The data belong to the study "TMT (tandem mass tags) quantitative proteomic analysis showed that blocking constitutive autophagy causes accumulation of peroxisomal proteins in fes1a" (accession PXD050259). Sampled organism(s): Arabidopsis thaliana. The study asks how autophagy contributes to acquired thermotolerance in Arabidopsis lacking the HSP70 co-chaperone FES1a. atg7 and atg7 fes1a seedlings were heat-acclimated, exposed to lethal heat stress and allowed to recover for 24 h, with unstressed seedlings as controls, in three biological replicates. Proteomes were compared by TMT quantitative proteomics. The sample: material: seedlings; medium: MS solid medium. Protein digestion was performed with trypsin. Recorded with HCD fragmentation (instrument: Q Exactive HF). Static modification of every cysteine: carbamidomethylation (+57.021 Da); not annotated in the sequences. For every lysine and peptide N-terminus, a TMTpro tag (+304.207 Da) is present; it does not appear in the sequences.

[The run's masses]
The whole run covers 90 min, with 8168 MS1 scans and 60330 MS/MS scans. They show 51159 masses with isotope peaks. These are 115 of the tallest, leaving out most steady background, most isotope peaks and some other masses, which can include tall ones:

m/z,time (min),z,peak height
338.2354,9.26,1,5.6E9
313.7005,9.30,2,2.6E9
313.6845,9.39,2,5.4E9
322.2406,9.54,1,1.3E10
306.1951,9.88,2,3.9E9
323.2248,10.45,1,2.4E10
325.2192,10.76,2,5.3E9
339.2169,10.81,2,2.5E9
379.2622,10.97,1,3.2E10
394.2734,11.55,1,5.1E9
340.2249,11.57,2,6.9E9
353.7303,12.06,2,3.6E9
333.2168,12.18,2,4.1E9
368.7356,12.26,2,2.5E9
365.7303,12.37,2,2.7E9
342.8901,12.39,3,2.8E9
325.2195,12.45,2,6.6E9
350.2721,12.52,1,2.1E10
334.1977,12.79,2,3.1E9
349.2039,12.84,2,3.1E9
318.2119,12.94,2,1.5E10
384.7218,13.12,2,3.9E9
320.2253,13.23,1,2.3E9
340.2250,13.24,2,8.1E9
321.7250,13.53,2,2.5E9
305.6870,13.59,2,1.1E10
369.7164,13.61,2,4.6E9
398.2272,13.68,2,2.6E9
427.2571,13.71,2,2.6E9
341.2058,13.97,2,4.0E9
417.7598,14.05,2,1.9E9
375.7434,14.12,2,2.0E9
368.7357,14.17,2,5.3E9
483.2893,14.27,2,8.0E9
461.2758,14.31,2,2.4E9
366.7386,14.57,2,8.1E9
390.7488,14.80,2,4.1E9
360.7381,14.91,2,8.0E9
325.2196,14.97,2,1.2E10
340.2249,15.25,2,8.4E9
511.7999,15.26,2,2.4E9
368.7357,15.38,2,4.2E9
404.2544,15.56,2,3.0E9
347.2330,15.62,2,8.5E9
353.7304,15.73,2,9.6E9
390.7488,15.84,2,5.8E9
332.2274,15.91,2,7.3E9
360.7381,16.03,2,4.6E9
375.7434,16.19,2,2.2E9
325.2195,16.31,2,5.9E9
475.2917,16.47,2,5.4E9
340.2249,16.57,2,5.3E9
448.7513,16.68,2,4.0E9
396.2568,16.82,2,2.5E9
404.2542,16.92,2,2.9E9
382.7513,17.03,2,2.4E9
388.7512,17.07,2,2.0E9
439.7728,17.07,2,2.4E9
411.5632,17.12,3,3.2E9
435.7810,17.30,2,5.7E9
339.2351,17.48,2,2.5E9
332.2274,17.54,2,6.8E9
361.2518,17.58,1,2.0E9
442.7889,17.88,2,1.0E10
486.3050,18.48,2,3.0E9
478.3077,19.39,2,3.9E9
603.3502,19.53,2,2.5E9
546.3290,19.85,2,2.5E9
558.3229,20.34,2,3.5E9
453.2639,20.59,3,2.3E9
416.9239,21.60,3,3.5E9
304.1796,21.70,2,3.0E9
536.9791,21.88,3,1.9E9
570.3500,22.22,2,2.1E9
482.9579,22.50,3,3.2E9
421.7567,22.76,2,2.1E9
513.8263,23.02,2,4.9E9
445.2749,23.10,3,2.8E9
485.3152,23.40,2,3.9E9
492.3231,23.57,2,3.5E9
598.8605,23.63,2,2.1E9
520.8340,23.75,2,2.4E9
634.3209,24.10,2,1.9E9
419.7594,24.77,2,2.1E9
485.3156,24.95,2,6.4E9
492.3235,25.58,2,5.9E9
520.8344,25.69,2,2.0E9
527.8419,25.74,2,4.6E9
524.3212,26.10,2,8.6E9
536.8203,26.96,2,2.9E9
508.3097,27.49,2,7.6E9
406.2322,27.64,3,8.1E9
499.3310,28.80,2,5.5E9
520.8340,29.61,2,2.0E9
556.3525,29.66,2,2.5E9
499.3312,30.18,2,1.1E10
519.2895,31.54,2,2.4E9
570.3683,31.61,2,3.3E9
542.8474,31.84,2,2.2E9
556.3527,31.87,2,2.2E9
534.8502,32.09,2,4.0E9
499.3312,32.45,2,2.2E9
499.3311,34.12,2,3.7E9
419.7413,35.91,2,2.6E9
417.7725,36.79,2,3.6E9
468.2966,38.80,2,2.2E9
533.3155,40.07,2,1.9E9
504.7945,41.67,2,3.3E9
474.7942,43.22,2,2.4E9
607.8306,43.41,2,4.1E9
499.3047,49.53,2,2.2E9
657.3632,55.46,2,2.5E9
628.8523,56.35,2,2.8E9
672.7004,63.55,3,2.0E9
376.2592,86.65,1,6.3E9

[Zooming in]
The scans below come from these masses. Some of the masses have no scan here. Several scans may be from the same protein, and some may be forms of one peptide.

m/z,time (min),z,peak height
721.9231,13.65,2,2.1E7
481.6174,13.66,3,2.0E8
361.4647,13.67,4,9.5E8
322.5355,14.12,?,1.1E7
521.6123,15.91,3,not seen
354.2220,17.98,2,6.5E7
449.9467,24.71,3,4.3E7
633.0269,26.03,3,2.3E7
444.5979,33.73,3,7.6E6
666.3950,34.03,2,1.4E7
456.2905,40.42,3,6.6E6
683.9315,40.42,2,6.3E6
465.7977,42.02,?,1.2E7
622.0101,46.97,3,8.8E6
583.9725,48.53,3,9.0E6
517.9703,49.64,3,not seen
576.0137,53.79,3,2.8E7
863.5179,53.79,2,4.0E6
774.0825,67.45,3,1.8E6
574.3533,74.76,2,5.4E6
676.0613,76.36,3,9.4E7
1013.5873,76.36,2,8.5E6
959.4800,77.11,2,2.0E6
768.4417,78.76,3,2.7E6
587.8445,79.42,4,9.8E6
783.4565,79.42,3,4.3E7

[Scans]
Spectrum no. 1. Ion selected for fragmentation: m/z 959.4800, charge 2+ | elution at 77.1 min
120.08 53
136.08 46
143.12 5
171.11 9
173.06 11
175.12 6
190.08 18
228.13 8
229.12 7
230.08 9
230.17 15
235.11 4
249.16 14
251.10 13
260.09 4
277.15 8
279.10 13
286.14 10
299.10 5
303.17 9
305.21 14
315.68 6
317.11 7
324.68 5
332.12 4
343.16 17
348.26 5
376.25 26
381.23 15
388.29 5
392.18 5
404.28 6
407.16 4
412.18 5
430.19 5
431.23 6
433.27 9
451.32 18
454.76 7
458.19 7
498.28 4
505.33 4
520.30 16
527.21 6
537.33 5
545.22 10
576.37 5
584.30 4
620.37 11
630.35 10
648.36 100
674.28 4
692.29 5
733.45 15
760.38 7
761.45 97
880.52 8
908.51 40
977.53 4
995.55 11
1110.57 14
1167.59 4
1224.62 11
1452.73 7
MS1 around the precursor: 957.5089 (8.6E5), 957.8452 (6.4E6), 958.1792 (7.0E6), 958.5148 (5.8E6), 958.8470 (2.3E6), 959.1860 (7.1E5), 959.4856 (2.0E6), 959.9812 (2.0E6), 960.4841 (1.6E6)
Fragment matches: -
Peptide: unassigned

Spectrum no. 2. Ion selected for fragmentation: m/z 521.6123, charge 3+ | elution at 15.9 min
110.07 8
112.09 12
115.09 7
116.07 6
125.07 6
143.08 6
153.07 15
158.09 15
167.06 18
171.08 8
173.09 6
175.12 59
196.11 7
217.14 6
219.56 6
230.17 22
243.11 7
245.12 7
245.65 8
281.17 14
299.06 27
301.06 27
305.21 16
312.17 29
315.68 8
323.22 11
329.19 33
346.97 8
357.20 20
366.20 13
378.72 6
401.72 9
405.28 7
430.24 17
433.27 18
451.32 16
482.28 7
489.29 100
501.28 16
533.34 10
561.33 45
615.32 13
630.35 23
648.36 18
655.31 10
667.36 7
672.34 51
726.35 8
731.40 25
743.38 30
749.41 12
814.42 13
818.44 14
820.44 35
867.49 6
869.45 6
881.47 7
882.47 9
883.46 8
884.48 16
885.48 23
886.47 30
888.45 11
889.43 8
Fragment matches:
mz,ion
112.09,immonium R-NH3
115.09,internal AA-CO
143.08,internal AA
158.09,y(1)-NH3
173.09,internal TA
175.12,y(1)
243.11,internal AGN
305.21,whole tag
312.17,y(3)-NH3
329.19,y(3)
405.28,a(1)
430.24,y(4)
433.27,b(1)
501.28,y(5)
533.34,a(3)
561.33,b(3)
615.32,y(6)
630.35,b(4)-H2O
648.36,b(4)
655.31,y(7)-NH3
672.34,y(7)
726.35,y(8)-NH3
731.40,b(5)-H2O
743.38,y(8)
749.41,b(5)
814.42,y(9)
820.44,b(6)
Peptide: QGASTAAGNATPGR (0.99)
Protein: Exocyst complex component SEC10b (SEC10b, X5JB51)

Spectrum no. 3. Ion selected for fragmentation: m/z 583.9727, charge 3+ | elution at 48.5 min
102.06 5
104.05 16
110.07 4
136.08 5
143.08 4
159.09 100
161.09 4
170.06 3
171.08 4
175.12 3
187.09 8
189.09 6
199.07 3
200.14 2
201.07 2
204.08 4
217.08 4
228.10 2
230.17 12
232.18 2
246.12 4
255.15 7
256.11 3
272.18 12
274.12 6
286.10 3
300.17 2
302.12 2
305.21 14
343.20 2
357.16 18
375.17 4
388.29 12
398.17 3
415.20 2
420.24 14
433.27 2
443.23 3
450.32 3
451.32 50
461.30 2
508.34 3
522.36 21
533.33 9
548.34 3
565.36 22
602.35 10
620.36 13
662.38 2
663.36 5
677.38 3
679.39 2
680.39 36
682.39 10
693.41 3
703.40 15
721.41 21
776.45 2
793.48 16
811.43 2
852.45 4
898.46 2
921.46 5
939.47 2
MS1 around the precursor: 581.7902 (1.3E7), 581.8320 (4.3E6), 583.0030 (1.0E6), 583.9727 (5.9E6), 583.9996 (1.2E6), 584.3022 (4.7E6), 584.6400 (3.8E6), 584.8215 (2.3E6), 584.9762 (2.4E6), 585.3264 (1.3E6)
Fragment matches:
mz,ion
102.06,immonium E
104.05,immonium M
305.21,whole tag
420.24,b(1)
451.32,y(1)
522.36,y(2)
533.33,b(2)
602.35,b(3)-H2O
620.36,b(3)
682.39,y(3)
693.41,a(4)
703.40,b(4)-H2O
721.41,b(4)
811.43,y(4)
852.45,b(5)
898.46,y(5)
921.46,b(6)-H2O
939.47,b(6)
Peptide: DLSTMSECAK (0.99)
Protein: Exocyst complex component SEC10b (SEC10b, X5JB51) (or a close relative)

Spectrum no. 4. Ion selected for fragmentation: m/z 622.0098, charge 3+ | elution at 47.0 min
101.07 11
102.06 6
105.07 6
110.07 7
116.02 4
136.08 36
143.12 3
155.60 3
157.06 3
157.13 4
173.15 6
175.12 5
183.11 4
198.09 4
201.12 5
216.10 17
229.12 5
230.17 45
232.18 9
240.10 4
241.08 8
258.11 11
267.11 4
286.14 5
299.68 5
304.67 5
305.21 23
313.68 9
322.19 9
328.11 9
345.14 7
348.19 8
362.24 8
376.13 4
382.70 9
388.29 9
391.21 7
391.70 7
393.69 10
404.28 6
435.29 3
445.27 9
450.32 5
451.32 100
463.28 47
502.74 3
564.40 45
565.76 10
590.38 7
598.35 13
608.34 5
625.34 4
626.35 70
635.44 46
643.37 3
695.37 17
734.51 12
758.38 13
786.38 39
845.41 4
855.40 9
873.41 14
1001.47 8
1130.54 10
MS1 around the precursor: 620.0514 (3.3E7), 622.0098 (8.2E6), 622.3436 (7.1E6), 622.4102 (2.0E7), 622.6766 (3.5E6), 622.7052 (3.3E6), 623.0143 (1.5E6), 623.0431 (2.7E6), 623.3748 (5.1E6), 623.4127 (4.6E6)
Fragment matches:
mz,ion
101.07,immonium Q
102.06,immonium E
136.08,immonium Y
198.09,internal SQ-H2O
201.12,internal EV-CO
216.10,internal SQ
229.12,internal EV
240.10,internal QE-H2O
258.11,internal QE
305.21,whole tag
345.14,internal SQE
362.24,b(1)
376.13,internal CSQ
435.29,a(2)
445.27,b(2)-H2O
451.32,y(1)
463.28,b(2)
564.40,y(2)
598.35,a(3)
608.34,b(3)-H2O
626.35,b(3)
635.44,y(3)
734.51,y(4)
758.38,a(4)
786.38,b(4)
845.41,a(5)
855.40,b(5)-H2O
873.41,b(5)
1001.47,b(6)
Peptide: GTYCSQEVAIK (0.99)
Protein: Serine/threonine-protein kinase STY46 (STY46, F4JTP5) (or a close relative)

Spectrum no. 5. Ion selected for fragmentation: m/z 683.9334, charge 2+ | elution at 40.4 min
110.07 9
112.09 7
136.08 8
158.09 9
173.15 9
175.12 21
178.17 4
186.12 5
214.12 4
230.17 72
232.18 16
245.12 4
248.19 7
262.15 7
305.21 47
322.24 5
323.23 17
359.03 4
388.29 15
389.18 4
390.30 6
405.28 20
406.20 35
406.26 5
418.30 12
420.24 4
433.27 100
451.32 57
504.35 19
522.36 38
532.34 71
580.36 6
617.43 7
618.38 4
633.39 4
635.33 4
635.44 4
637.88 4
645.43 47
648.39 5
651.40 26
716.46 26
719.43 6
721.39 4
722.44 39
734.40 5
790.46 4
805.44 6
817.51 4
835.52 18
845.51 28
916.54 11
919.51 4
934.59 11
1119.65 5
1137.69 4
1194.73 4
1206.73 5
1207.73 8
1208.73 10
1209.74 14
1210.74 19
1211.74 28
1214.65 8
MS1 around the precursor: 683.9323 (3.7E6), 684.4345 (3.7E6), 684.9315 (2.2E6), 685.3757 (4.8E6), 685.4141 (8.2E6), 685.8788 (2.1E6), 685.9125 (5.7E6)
Fragment matches:
mz,ion
305.21,whole tag
405.28,a(1)
433.27,b(1)
451.32,y(1)
504.35,a(2)
522.36,y(2)
532.34,b(2)
617.43,a(3)
633.39,y(3)-H2O
645.43,b(3)
651.40,y(3)
716.46,b(4)
722.44,y(4)
817.51,y(5)-H2O
835.52,y(5)
845.51,b(5)
916.54,b(6)
934.59,y(6)
Peptide: QVIAEAK (0.99)
Protein: Galacturonosyltransferase 8 (GAUT8, Q9LSG3)

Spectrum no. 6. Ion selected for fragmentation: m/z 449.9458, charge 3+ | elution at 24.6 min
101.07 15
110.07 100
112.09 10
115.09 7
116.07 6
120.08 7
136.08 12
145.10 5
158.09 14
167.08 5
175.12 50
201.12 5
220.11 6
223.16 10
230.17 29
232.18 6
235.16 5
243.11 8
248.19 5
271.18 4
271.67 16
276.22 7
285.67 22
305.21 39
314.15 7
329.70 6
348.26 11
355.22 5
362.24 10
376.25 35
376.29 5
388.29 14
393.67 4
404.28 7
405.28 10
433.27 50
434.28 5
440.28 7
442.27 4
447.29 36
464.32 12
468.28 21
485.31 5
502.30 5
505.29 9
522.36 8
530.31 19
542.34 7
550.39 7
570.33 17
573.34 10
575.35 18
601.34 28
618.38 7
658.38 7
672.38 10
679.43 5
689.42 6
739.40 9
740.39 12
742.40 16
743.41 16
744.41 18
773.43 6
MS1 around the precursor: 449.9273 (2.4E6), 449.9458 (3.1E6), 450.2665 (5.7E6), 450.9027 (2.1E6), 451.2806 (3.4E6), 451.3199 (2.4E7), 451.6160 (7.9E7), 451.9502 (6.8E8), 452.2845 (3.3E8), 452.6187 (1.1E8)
Fragment matches:
mz,ion
110.07,immonium H
285.67,b(3) 2+
305.21,whole tag
362.24,b(1)
405.28,a(2)
433.27,b(2)
542.34,a(3)
550.39,y(2)
570.33,b(3)
679.43,y(3)
Peptide: GAHVEVK (0.35); alternatively something unlisted (0.65)
Protein: Galacturonosyltransferase 8 (GAUT8, Q9LSG3), if the peptide is right

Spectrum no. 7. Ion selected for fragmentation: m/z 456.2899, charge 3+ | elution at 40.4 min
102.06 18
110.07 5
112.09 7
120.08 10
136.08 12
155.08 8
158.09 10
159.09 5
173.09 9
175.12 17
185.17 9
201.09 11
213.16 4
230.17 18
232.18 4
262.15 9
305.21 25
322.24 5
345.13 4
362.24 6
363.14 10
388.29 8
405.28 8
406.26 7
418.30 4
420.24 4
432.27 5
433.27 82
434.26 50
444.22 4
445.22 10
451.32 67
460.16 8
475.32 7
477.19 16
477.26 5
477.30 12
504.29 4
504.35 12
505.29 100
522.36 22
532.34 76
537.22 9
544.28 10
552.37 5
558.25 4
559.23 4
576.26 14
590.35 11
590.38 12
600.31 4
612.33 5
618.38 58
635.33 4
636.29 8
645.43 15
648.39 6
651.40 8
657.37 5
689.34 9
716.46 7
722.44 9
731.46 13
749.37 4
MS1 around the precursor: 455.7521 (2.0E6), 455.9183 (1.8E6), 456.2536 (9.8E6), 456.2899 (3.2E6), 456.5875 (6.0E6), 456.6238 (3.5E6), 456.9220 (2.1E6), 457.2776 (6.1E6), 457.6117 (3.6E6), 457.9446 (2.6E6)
Same neutral mass as scan 5, in a different charge state and at about the same time. Shared peaks include that scan's b(1), b(2), b(3), b(4), y(1), y(2), y(3) and y(4).
Fragment matches:
mz,ion
102.06,immonium E
305.21,whole tag
405.28,a(1)
433.27,b(1)
451.32,y(1)
504.35,a(2)
522.36,y(2)
532.34,b(2)
645.43,b(3)
651.40,y(3)
716.46,b(4)
722.44,y(4)
Peptide: QVIAEAK (0.95)
Protein: Galacturonosyltransferase 8 (GAUT8, Q9LSG3)

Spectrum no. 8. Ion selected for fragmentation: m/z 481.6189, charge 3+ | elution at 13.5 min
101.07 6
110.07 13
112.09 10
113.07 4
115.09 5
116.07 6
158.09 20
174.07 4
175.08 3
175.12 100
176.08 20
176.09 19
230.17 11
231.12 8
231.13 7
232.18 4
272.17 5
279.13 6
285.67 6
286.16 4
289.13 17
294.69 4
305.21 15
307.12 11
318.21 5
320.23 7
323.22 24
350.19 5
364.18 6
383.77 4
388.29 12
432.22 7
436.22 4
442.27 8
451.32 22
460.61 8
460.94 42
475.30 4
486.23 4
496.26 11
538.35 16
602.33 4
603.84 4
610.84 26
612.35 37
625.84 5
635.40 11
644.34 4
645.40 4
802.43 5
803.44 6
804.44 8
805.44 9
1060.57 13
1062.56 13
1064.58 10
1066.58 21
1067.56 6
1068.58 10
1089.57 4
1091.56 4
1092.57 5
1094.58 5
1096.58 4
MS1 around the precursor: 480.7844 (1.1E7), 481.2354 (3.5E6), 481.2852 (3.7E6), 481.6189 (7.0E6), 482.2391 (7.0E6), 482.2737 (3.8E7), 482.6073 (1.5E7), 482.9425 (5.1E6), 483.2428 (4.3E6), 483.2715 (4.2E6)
Fragment matches:
mz,ion
101.07,immonium Q
110.07,immonium H
285.67,b(2) 2+
294.69,y(2) 2+
305.21,whole tag
350.19,b(3) 2+
442.27,b(1)
451.32,y(1)
645.40,y(3)
Peptide: HQEVGHK (0.90)
Protein: Caffeoyl-CoA O-methyltransferase 1 (CCOAOMT1, O49499)

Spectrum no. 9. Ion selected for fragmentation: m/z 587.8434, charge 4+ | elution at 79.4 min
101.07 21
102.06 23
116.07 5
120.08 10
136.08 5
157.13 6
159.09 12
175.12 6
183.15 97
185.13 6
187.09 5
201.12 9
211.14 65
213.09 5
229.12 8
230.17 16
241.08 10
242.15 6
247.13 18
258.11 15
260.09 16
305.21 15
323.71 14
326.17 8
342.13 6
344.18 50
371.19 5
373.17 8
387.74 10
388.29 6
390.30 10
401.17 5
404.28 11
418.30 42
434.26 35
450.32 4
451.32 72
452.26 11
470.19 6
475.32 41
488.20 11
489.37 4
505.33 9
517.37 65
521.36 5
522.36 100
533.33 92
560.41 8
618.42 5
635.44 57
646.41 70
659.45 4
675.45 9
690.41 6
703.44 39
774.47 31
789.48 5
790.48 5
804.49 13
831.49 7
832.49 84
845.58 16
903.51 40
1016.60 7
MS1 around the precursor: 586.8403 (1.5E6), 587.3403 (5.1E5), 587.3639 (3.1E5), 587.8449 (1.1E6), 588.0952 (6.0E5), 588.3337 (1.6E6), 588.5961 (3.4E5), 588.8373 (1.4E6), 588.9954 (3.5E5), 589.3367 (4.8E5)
Fragment matches:
mz,ion
101.07,immonium Q
102.06,immonium E
260.09,internal SGD
305.21,whole tag
326.17,internal LDP
371.19,internal LQE
373.17,internal LSGD
401.17,internal GDLD
434.26,b(1)
451.32,y(1)
505.33,a(2)
522.36,y(2)
533.33,b(2)
618.42,a(3)
635.44,y(3)
646.41,b(3)
774.47,b(4)
845.58,y(5)
903.51,b(5)
1016.60,b(6)
Peptide: EVLQELSGDLDPIIAK (0.99)
Protein: Uncharacterized protein (AXX17_At3g56830, A0A178VJL9)

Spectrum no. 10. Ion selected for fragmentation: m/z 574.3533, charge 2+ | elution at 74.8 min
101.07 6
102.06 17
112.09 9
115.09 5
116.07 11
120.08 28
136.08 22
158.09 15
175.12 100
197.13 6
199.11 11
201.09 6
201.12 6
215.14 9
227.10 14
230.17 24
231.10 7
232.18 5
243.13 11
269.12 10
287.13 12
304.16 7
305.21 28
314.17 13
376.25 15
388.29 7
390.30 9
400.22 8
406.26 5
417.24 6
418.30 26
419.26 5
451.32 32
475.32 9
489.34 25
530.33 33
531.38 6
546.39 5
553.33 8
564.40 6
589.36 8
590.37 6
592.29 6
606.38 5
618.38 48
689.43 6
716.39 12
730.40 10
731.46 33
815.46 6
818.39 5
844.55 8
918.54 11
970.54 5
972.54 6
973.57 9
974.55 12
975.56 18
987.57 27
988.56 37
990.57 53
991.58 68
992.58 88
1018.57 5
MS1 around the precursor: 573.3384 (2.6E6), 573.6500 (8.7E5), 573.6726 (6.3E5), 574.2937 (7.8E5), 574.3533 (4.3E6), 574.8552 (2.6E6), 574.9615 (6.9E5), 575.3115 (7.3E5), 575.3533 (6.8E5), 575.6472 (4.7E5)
Fragment matches:
mz,ion
102.06,immonium E
112.09,immonium R-NH3
158.09,y(1)-NH3
175.12,y(1)
287.13,y(2)-NH3
304.16,y(2)
305.21,whole tag
314.17,internal AEL
390.30,a(1)
400.22,y(3)-NH3
417.24,y(3)
418.30,b(1)
489.34,b(2)
530.33,y(4)
618.38,b(3)
730.40,y(6)
731.46,b(4)
844.55,b(5)
Peptide: LAELLER (0.70); alternatively IAEILER (0.30)
Protein: Serine/threonine-protein kinase STY46 (STY46, F4JTP5)

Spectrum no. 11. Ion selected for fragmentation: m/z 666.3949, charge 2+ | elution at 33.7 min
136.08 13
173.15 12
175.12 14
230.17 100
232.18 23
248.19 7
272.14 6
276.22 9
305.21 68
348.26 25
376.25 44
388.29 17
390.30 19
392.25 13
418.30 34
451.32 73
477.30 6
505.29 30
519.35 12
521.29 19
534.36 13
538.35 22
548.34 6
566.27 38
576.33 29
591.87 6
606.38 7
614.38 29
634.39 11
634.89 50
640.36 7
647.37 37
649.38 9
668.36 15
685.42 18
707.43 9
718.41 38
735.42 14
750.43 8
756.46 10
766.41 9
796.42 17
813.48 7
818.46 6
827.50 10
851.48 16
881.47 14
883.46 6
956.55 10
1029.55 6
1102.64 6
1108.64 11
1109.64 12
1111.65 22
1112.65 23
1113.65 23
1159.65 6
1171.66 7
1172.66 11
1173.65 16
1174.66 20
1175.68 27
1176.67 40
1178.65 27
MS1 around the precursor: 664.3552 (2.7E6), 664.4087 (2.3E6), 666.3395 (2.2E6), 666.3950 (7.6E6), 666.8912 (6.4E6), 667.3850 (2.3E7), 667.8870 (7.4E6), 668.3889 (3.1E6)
Fragment matches:
mz,ion
136.08,immonium Y
305.21,whole tag
348.26,a(1)
376.25,b(1)
451.32,y(1)
477.30,a(2)
505.29,b(2)
548.34,a(3)
576.33,b(3)
614.38,y(2)
647.37,b(4)
685.42,y(3)
718.41,b(5)
756.46,y(4)
827.50,y(5)
881.47,b(6)
Peptide: AEAAAYK (0.99)
Protein: Exocyst complex component SEC10b (SEC10b, X5JB51) (or a close relative)

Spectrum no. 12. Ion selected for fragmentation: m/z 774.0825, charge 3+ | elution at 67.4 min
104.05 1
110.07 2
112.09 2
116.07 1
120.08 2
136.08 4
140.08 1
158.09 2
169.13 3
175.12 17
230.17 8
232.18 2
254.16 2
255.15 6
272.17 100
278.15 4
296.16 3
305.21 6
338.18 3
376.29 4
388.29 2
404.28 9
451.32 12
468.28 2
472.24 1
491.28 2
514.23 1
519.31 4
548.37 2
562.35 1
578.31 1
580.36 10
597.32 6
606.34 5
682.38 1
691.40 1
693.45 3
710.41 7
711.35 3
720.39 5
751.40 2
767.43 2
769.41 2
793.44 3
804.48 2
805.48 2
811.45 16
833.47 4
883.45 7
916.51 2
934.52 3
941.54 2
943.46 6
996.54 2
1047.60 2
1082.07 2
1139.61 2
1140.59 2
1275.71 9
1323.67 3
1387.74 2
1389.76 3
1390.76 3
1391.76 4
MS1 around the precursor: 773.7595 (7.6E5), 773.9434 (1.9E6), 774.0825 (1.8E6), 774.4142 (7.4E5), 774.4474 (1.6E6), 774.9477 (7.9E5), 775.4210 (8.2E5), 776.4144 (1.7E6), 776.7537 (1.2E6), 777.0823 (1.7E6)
Fragment matches:
mz,ion
104.05,immonium M
136.08,immonium Y
278.15,internal TPP-H2O
296.16,internal TPP
305.21,whole tag
451.32,y(1)
468.28,b(1)
514.23,internal PPTMS
562.35,y(2)-H2O
580.36,y(2)
597.32,b(2)
693.45,y(3)
710.41,b(3)
793.44,b(4)-H2O
804.48,y(4)-H2O
811.45,b(4)
Peptide: YEITPPTMSSSEIEK (0.99)
Protein: hypothetical protein (At2g41380, A0A178VRY6)
Likely co-fragmented peptide: VSDNITLLDPR (2+), giving y(1) 175.12, y(2) 272.17, b(3) 606.34, b(4) 720.39, b(5) 833.47, b(6) 934.52, y(8) 941.54, b(7) 1047.60, b(9) 1275.71

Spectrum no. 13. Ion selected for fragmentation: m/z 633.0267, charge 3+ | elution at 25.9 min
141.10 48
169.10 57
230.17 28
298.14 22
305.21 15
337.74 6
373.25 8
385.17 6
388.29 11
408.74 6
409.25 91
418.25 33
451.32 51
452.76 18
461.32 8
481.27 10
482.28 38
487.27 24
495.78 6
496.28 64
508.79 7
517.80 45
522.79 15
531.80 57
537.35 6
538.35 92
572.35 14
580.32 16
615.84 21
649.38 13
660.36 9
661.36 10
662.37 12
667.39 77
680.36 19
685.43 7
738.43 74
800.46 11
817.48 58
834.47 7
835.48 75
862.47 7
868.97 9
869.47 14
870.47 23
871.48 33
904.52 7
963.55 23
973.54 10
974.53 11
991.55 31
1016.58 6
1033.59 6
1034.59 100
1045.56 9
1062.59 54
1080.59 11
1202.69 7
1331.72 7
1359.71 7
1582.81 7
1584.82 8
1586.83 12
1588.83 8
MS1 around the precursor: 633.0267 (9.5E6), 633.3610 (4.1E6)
Fragment matches:
mz,ion
141.10,internal AP-CO
169.10,internal AP
298.14,internal PAE
305.21,whole tag
385.17,internal PAES
409.25,b(5) 2+
418.25,y(5) 2+
451.32,y(1)
452.76,b(6) 2+
461.32,b(1)
487.27,b(7)-H2O 2+
496.28,b(7) 2+
522.79,b(8)-H2O 2+
531.80,b(8) 2+
538.35,y(2)
572.35,b(3)-NH3
580.32,b(9) 2+
615.84,b(10) 2+
649.38,y(3)-H2O
667.39,y(3)
680.36,b(11) 2+
685.43,b(4)-NH3
738.43,y(4)
800.46,b(5)-NH3
817.48,b(5)
835.48,y(5)
904.52,b(6)
963.55,a(7)
973.54,b(7)-H2O
974.53,b(7)-NH3
991.55,b(7)
1034.59,a(8)
1045.56,b(8)-NH3
1062.59,b(8)
1080.59,y(8)
1331.72,a(11)
1359.71,b(11)
Peptide: RGAIDSSAPAESK (0.99)
Protein: Uncharacterized protein (AXX17_At3g56830, A0A178VJL9)

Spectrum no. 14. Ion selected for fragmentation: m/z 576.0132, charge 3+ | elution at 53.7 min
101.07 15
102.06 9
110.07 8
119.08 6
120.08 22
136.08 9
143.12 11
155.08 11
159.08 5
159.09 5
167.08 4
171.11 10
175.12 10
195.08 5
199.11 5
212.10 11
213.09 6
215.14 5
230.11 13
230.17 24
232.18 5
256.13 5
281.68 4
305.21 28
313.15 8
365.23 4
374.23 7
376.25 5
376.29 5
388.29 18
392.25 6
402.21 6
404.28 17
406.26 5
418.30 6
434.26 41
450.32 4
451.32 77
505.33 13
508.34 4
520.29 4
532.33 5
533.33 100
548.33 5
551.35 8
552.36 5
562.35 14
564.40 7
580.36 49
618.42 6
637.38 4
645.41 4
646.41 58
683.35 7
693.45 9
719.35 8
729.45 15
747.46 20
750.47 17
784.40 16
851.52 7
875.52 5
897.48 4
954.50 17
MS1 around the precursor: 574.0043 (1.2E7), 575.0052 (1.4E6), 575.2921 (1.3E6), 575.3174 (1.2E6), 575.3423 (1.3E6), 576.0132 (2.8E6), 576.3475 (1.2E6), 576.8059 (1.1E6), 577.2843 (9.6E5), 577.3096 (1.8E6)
Fragment matches:
mz,ion
101.07,immonium Q
102.06,immonium E
143.12,internal GL-CO
159.08,internal TG
171.11,internal GL
212.10,internal TQ-H2O
215.14,internal IT
230.11,internal TQ
281.68,y(2)-H2O 2+
305.21,whole tag
406.26,a(1)
434.26,b(1)
451.32,y(1)
505.33,a(2)
533.33,b(2)
562.35,y(2)-H2O
580.36,y(2)
618.42,a(3)
646.41,b(3)
693.45,y(3)
729.45,b(4)-H2O
747.46,b(4)
750.47,y(4)
851.52,y(5)
875.52,b(5)
Peptide: EVITQTGLEK (0.99)
Protein: RING-type domain-containing protein (AN1_LOCUS7867, A0A654EU98)

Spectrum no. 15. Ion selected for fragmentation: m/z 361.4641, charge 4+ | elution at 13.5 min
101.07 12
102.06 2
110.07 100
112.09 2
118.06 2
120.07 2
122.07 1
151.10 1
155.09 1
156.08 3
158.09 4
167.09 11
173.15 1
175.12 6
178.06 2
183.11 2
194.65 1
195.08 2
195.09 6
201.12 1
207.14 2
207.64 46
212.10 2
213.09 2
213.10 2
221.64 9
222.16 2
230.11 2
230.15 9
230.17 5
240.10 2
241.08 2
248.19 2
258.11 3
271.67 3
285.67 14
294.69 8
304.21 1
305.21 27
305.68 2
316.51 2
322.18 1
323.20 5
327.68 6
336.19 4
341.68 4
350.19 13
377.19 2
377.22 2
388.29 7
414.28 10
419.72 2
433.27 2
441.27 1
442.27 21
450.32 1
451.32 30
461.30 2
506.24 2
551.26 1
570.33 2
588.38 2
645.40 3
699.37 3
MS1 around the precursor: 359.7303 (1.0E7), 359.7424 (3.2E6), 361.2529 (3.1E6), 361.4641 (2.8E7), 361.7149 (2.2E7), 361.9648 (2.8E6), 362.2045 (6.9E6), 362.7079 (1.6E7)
Same neutral mass as scan 8, in a different charge state and at about the same time. The peaks in common include scan 8's b(1), b(2) 2+, b(3) 2+, y(1), y(2) 2+ and y(3).
Fragment matches:
mz,ion
101.07,immonium Q
102.06,immonium E
110.07,immonium H
167.09,internal GH-CO
195.09,internal GH
221.64,b(1) 2+
230.11,internal QE-CO
240.10,internal QE-H2O
258.11,internal QE
285.67,b(2) 2+
294.69,y(2) 2+
305.21,whole tag
323.20,y(3) 2+
341.68,b(3)-NH3 2+
350.19,b(3) 2+
414.28,a(1)
419.72,b(5)-NH3 2+
442.27,b(1)
451.32,y(1)
570.33,b(2)
588.38,y(2)
645.40,y(3)
699.37,b(3)
Peptide: HQEVGHK (0.98)
Protein: Caffeoyl-CoA O-methyltransferase 1 (CCOAOMT1, O49499)

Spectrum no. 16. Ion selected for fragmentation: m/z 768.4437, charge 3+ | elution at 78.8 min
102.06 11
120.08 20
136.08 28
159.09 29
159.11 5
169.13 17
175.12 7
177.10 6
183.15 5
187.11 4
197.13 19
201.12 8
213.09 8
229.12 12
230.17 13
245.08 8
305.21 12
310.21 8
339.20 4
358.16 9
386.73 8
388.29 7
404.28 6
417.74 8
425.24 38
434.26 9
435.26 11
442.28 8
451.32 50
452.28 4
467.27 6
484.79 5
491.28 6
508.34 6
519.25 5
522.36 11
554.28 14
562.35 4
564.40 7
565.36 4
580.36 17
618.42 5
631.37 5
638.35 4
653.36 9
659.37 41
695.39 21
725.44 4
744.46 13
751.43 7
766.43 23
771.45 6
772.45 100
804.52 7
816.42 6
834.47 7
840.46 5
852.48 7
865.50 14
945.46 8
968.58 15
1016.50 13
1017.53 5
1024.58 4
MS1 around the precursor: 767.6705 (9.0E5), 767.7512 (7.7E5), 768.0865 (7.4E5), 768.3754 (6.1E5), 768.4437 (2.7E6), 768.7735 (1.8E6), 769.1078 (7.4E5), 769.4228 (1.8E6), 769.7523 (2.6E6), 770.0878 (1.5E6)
Fragment matches:
mz,ion
102.06,immonium E
305.21,whole tag
310.21,internal LPV
339.20,internal GPAL
358.16,internal LDE
425.24,internal PVLD
434.26,b(1)
451.32,y(1)
491.28,b(2)
554.28,internal PVLDE
562.35,y(2)-H2O
580.36,y(2)
631.37,a(4)
659.37,b(4)
695.39,y(3)
744.46,a(5)
766.43,y(4)
772.45,b(5)
865.50,y(5)
968.58,b(7)
Peptide: EGPALPVLDEIVADEK (0.90)
Protein: Caffeoyl-CoA O-methyltransferase 1 (CCOAOMT1, O49499)

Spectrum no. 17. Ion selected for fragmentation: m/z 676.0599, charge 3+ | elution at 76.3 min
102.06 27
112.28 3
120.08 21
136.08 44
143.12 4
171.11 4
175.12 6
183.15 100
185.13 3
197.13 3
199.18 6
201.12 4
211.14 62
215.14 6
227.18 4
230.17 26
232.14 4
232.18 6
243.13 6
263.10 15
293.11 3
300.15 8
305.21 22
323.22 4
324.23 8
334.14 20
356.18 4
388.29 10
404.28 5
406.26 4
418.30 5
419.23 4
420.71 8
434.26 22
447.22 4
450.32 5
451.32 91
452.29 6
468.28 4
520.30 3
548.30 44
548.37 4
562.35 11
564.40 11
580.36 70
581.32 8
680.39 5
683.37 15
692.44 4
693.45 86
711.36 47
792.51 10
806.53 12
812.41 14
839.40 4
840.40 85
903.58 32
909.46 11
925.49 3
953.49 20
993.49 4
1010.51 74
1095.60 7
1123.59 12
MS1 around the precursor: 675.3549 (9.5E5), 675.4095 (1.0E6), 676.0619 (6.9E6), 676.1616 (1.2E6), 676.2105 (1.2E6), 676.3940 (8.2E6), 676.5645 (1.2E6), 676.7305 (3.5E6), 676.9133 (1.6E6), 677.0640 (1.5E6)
Fragment matches:
mz,ion
102.06,immonium E
136.08,immonium Y
143.12,internal LG-CO
171.11,internal LG
183.15,internal LP-CO
199.18,internal II-CO
211.14,internal LP
215.14,internal EL-CO
227.18,internal II
243.13,internal EL
293.11,internal YE
300.15,internal ELG
305.21,whole tag
324.23,internal LPI
406.26,a(1)
434.26,b(1)
451.32,y(1)
520.30,a(2)
548.30,b(2)
562.35,y(2)-H2O
580.36,y(2)
683.37,a(3)
693.45,y(3)
711.36,b(3)
806.53,y(4)
812.41,a(4)
840.40,b(4)
903.58,y(5)
925.49,a(5)
953.49,b(5)
993.49,b(6)-NH3
1010.51,b(6)
1095.60,a(7)
1123.59,b(7)
Peptide: ENYELGLPIIEK (0.99)
Protein: Caffeoyl-CoA O-methyltransferase 1 (CCOAOMT1, O49499)

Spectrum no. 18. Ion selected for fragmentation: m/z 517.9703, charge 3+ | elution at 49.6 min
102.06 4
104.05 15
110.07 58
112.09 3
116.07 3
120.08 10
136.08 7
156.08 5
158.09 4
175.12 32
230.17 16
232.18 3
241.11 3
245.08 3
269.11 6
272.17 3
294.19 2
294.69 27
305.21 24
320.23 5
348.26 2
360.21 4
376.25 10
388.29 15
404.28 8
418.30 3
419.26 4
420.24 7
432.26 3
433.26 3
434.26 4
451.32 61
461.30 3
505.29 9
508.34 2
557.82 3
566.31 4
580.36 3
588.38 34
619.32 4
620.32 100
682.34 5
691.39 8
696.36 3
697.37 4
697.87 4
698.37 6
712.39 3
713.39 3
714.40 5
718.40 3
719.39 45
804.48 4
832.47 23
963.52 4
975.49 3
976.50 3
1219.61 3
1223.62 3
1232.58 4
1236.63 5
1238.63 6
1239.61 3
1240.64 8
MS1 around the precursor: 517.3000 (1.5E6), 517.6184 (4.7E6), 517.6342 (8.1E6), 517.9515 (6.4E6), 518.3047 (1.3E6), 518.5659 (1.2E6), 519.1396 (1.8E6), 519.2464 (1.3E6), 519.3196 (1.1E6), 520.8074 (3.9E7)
Fragment matches:
mz,ion
102.06,immonium E
104.05,immonium M
110.07,immonium H
241.11,internal MH-CO
245.08,internal ED
269.11,internal MH
294.69,y(2) 2+
305.21,whole tag
348.26,a(1)
360.21,y(3) 2+
376.25,b(1)
451.32,y(1)
505.29,b(2)
588.38,y(2)
620.32,b(3)
691.39,a(4)
719.39,b(4)
804.48,a(5)
832.47,b(5)
963.52,b(6)
Peptide: AEDVLMHK selected as M+1 (0.99)
Protein: Serine/threonine-protein kinase STY46 (STY46, F4JTP5)

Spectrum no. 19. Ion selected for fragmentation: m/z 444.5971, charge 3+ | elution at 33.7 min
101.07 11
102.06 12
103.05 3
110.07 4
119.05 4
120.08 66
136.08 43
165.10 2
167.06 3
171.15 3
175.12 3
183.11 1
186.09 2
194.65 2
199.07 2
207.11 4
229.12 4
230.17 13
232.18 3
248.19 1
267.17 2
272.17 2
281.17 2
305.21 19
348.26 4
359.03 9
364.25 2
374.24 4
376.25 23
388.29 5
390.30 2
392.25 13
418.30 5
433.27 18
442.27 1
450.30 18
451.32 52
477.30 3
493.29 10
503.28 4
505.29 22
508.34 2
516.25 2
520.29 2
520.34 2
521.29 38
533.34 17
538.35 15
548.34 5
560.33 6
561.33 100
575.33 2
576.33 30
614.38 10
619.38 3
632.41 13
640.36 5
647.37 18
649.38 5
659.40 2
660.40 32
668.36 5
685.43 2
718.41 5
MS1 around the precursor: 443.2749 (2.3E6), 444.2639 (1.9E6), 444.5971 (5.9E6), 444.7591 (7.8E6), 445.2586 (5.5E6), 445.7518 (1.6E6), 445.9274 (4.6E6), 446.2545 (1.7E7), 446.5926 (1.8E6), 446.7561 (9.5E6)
The same neutral mass as scan 11, at another charge and at about the same time. Recurring here: scan 11's b(1), b(2), b(3), b(4), b(5), y(1), y(2) and y(3).
Fragment matches:
mz,ion
102.06,immonium E
136.08,immonium Y
305.21,whole tag
348.26,a(1)
376.25,b(1)
451.32,y(1)
477.30,a(2)
505.29,b(2)
548.34,a(3)
576.33,b(3)
614.38,y(2)
619.38,a(4)
647.37,b(4)
685.43,y(3)
718.41,b(5)
Peptide: AEAAAYK (0.99)
Protein: Exocyst complex component SEC10b (SEC10b, X5JB51) (or a close relative)

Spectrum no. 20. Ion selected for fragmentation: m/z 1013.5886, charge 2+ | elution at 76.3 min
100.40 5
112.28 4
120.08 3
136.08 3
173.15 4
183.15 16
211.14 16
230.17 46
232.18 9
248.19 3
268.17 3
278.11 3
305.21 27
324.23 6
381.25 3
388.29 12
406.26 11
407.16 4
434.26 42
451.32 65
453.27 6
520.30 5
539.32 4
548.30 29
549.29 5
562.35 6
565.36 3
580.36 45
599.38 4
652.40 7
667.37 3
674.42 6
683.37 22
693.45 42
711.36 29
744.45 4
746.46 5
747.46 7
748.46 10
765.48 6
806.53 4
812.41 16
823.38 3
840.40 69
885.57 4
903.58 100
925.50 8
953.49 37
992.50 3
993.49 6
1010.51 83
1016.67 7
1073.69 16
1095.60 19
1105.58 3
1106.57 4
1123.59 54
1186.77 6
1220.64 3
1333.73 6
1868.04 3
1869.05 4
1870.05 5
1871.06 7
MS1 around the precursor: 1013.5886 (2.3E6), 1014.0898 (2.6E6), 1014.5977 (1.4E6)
Same neutral mass as scan 17, in a different charge state and at about the same time. Shared peaks include that scan's b(5), b(6), b(7), y(1), y(2), y(3), y(4) and y(5).
Fragment matches:
mz,ion
136.08,immonium Y
183.15,internal LP-CO
211.14,internal LP
268.17,internal GLP
278.11,internal NY
305.21,whole tag
324.23,internal LPI
381.25,internal LGLP
406.26,a(1)
407.16,internal NYE
434.26,b(1)
451.32,y(1)
453.27,internal PIIE
520.30,a(2)
548.30,b(2)
562.35,y(2)-H2O
580.36,y(2)
683.37,a(3)
693.45,y(3)
711.36,b(3)
806.53,y(4)
812.41,a(4)
823.38,b(4)-NH3
840.40,b(4)
885.57,y(5)-H2O
903.58,y(5)
925.50,a(5)
953.49,b(5)
992.50,b(6)-H2O
993.49,b(6)-NH3
1010.51,b(6)
1016.67,y(6)
1073.69,y(7)
1095.60,a(7)
1105.58,b(7)-H2O
1106.57,b(7)-NH3
1123.59,b(7)
1186.77,y(8)
1220.64,b(8)
1333.73,b(9)
Peptide: ENYELGLPIIEK (0.99)
Protein: Caffeoyl-CoA O-methyltransferase 1 (CCOAOMT1, O49499)

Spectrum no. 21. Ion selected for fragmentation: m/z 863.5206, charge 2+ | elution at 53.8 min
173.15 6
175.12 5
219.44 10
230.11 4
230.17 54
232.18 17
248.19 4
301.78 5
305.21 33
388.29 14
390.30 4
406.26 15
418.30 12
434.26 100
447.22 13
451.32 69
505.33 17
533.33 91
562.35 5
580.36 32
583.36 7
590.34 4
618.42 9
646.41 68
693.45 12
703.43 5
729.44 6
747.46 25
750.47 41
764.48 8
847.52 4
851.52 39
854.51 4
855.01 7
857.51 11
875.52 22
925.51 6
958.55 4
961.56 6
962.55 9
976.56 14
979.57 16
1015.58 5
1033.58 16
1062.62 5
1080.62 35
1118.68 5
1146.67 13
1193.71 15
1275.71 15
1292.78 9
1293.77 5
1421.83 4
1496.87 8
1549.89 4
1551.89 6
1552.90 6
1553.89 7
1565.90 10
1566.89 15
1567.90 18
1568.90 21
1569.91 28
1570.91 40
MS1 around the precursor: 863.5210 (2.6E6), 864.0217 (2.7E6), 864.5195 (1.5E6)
The same neutral mass as scan 14, in a different charge state and at about the same time. Recurring here: that scan's b(3), b(4), b(5), y(1), y(2), y(3), y(4) and y(5).
Fragment matches:
mz,ion
230.11,internal TQ
305.21,whole tag
406.26,a(1)
434.26,b(1)
451.32,y(1)
505.33,a(2)
533.33,b(2)
562.35,y(2)-H2O
580.36,y(2)
618.42,a(3)
646.41,b(3)
693.45,y(3)
729.44,b(4)-H2O
747.46,b(4)
750.47,y(4)
847.52,a(5)
851.52,y(5)
854.51,prec-H2O 2+
855.01,prec-NH3 2+
857.51,b(5)-H2O
875.52,b(5)
958.55,b(6)-H2O
961.56,y(6)-H2O
962.55,y(6)-NH3
976.56,b(6)
979.57,y(6)
1015.58,b(7)-H2O
1033.58,b(7)
1062.62,y(7)-H2O
1080.62,y(7)
1118.68,a(8)
1146.67,b(8)
1193.71,y(8)
1275.71,b(9)
1292.78,y(9)
Peptide: EVITQTGLEK (0.99)
Protein: RING-type domain-containing protein (AN1_LOCUS7867, A0A654EU98)

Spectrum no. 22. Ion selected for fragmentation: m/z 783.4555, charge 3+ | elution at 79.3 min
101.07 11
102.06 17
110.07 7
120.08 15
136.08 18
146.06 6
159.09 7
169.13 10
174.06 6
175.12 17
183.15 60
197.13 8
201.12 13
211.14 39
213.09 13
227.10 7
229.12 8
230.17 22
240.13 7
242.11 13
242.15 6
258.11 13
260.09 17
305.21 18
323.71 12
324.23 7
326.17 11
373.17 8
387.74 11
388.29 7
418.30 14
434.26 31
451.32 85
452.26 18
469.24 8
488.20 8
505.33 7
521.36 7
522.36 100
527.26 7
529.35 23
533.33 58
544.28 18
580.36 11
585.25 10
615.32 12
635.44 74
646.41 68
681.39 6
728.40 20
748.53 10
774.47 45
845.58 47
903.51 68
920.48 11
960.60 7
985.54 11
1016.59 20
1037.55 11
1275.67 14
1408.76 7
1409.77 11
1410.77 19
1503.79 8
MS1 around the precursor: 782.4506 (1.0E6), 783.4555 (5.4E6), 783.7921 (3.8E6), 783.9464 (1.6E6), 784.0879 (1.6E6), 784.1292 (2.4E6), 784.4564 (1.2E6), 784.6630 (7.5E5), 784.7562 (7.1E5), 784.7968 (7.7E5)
The same neutral mass as scan 9, at another charge and at about the same time. Recurring here: that scan's b(3), b(4), b(5), b(6), y(1), y(2), y(3) and y(5).
Fragment matches:
mz,ion
101.07,immonium Q
102.06,immonium E
183.15,internal PI-CO
201.12,internal LS
211.14,internal PI
213.09,internal DP
229.12,internal DL
242.15,internal LQ
258.11,internal QE
260.09,internal SGD
305.21,whole tag
324.23,internal PII
326.17,internal LDP
373.17,internal LSGD
434.26,b(1)
451.32,y(1)
505.33,a(2)
522.36,y(2)
533.33,b(2)
635.44,y(3)
646.41,b(3)
748.53,y(4)
774.47,b(4)
845.58,y(5)
903.51,b(5)
960.60,y(6)
1016.59,b(6)
1275.67,b(9)
1503.79,b(11)
Peptide: EVLQELSGDLDPIIAK (0.99)
Protein: Uncharacterized protein (AXX17_At3g56830, A0A178VJL9)

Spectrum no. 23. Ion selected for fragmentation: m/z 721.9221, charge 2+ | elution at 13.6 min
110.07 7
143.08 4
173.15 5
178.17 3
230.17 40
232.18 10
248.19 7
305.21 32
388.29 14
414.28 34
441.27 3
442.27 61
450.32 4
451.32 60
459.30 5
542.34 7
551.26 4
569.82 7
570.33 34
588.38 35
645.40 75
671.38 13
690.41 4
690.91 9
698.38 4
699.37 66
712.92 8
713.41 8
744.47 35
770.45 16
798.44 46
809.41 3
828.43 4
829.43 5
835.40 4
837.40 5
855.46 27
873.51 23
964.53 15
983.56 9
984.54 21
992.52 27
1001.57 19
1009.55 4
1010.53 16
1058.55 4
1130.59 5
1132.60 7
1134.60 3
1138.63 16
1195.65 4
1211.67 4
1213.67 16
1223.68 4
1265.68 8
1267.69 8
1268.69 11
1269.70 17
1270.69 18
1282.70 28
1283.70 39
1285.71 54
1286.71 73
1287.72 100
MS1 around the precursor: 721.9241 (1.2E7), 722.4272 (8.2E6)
The same neutral mass as scan 15, in a different charge state and at about the same time. Shared peaks include that scan's b(1), b(2), b(3), y(1), y(2) and y(3).
Fragment matches:
mz,ion
110.07,immonium H
305.21,whole tag
414.28,a(1)
442.27,b(1)
451.32,y(1)
542.34,a(2)
570.33,b(2)
588.38,y(2)
645.40,y(3)
671.38,a(3)
699.37,b(3)
712.92,prec-H2O 2+
713.41,prec-NH3 2+
744.47,y(4)
770.45,a(4)
798.44,b(4)
855.46,b(5)
873.51,y(5)
964.53,a(6)
983.56,y(6)-H2O
984.54,y(6)-NH3
992.52,b(6)
1001.57,y(6)
Peptide: HQEVGHK (0.99)
Protein: Caffeoyl-CoA O-methyltransferase 1 (CCOAOMT1, O49499)

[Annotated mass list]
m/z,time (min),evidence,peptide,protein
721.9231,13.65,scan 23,HQEVGHK,CCOAOMT1
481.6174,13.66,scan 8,HQEVGHK,CCOAOMT1
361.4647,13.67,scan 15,HQEVGHK,CCOAOMT1
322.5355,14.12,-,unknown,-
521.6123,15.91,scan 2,QGASTAAGNATPGR,SEC10b
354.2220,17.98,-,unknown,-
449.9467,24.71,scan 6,GAHVEVK (only a guess),"GAUT8, if the peptide is right"
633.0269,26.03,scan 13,RGAIDSSAPAESK,Uncharacterized protein (A0A178VJL9)
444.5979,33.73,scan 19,AEAAAYK,SEC10b (or a close relative)
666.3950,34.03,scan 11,AEAAAYK,SEC10b (or a close relative)
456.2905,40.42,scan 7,QVIAEAK,GAUT8
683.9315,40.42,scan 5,QVIAEAK,GAUT8
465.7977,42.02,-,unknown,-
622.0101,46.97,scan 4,GTYCSQEVAIK,STY46 (or a close relative)
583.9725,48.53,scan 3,DLSTMSECAK,SEC10b (or a close relative)
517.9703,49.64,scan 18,AEDVLMHK selected as M+1,STY46
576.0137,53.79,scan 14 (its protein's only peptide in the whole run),EVITQTGLEK,RING-type domain-containing protein (A0A654EU98) (rests on one peptide)
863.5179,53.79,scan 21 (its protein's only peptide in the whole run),EVITQTGLEK,RING-type domain-containing protein (A0A654EU98) (rests on one peptide)
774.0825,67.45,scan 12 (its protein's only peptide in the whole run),YEITPPTMSSSEIEK,hypothetical protein (A0A178VRY6) (rests on one peptide)
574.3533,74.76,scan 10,LAELLER (I or L uncertain),STY46
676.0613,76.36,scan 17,ENYELGLPIIEK,CCOAOMT1
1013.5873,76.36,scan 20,ENYELGLPIIEK,CCOAOMT1
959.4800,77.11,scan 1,unknown,-
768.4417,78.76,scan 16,EGPALPVLDEIVADEK,CCOAOMT1
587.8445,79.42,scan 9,EVLQELSGDLDPIIAK,Uncharacterized protein (A0A178VJL9)
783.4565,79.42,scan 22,EVLQELSGDLDPIIAK,Uncharacterized protein (A0A178VJL9)

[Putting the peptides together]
- Scans 2, 3, 11 and 19: 3 peptides of Exocyst complex component SEC10b (SEC10b, X5JB51). These scans cover residues 231-244, 276-285 and 644-650 of its 829 residues. 2 of the peptides could also come from a close relative.
- Scans 4, 10 and 18: 3 peptides of Serine/threonine-protein kinase STY46 (STY46, F4JTP5). These scans cover residues 80-87, 307-317 and 514-520 of its 575 residues. 1 of the peptides could also come from a close relative.
- Scans 8, 15, 16, 17, 20 and 23: 3 peptides of Caffeoyl-CoA O-methyltransferase 1 (CCOAOMT1, O49499). These scans cover residues 27-33, 127-138 and 149-164 of its 259 residues.
- Scans 9, 13 and 22: 2 peptides of Uncharacterized protein (AXX17_At3g56830, A0A178VJL9). These scans cover residues 190-202 and 311-326 of its 347 residues.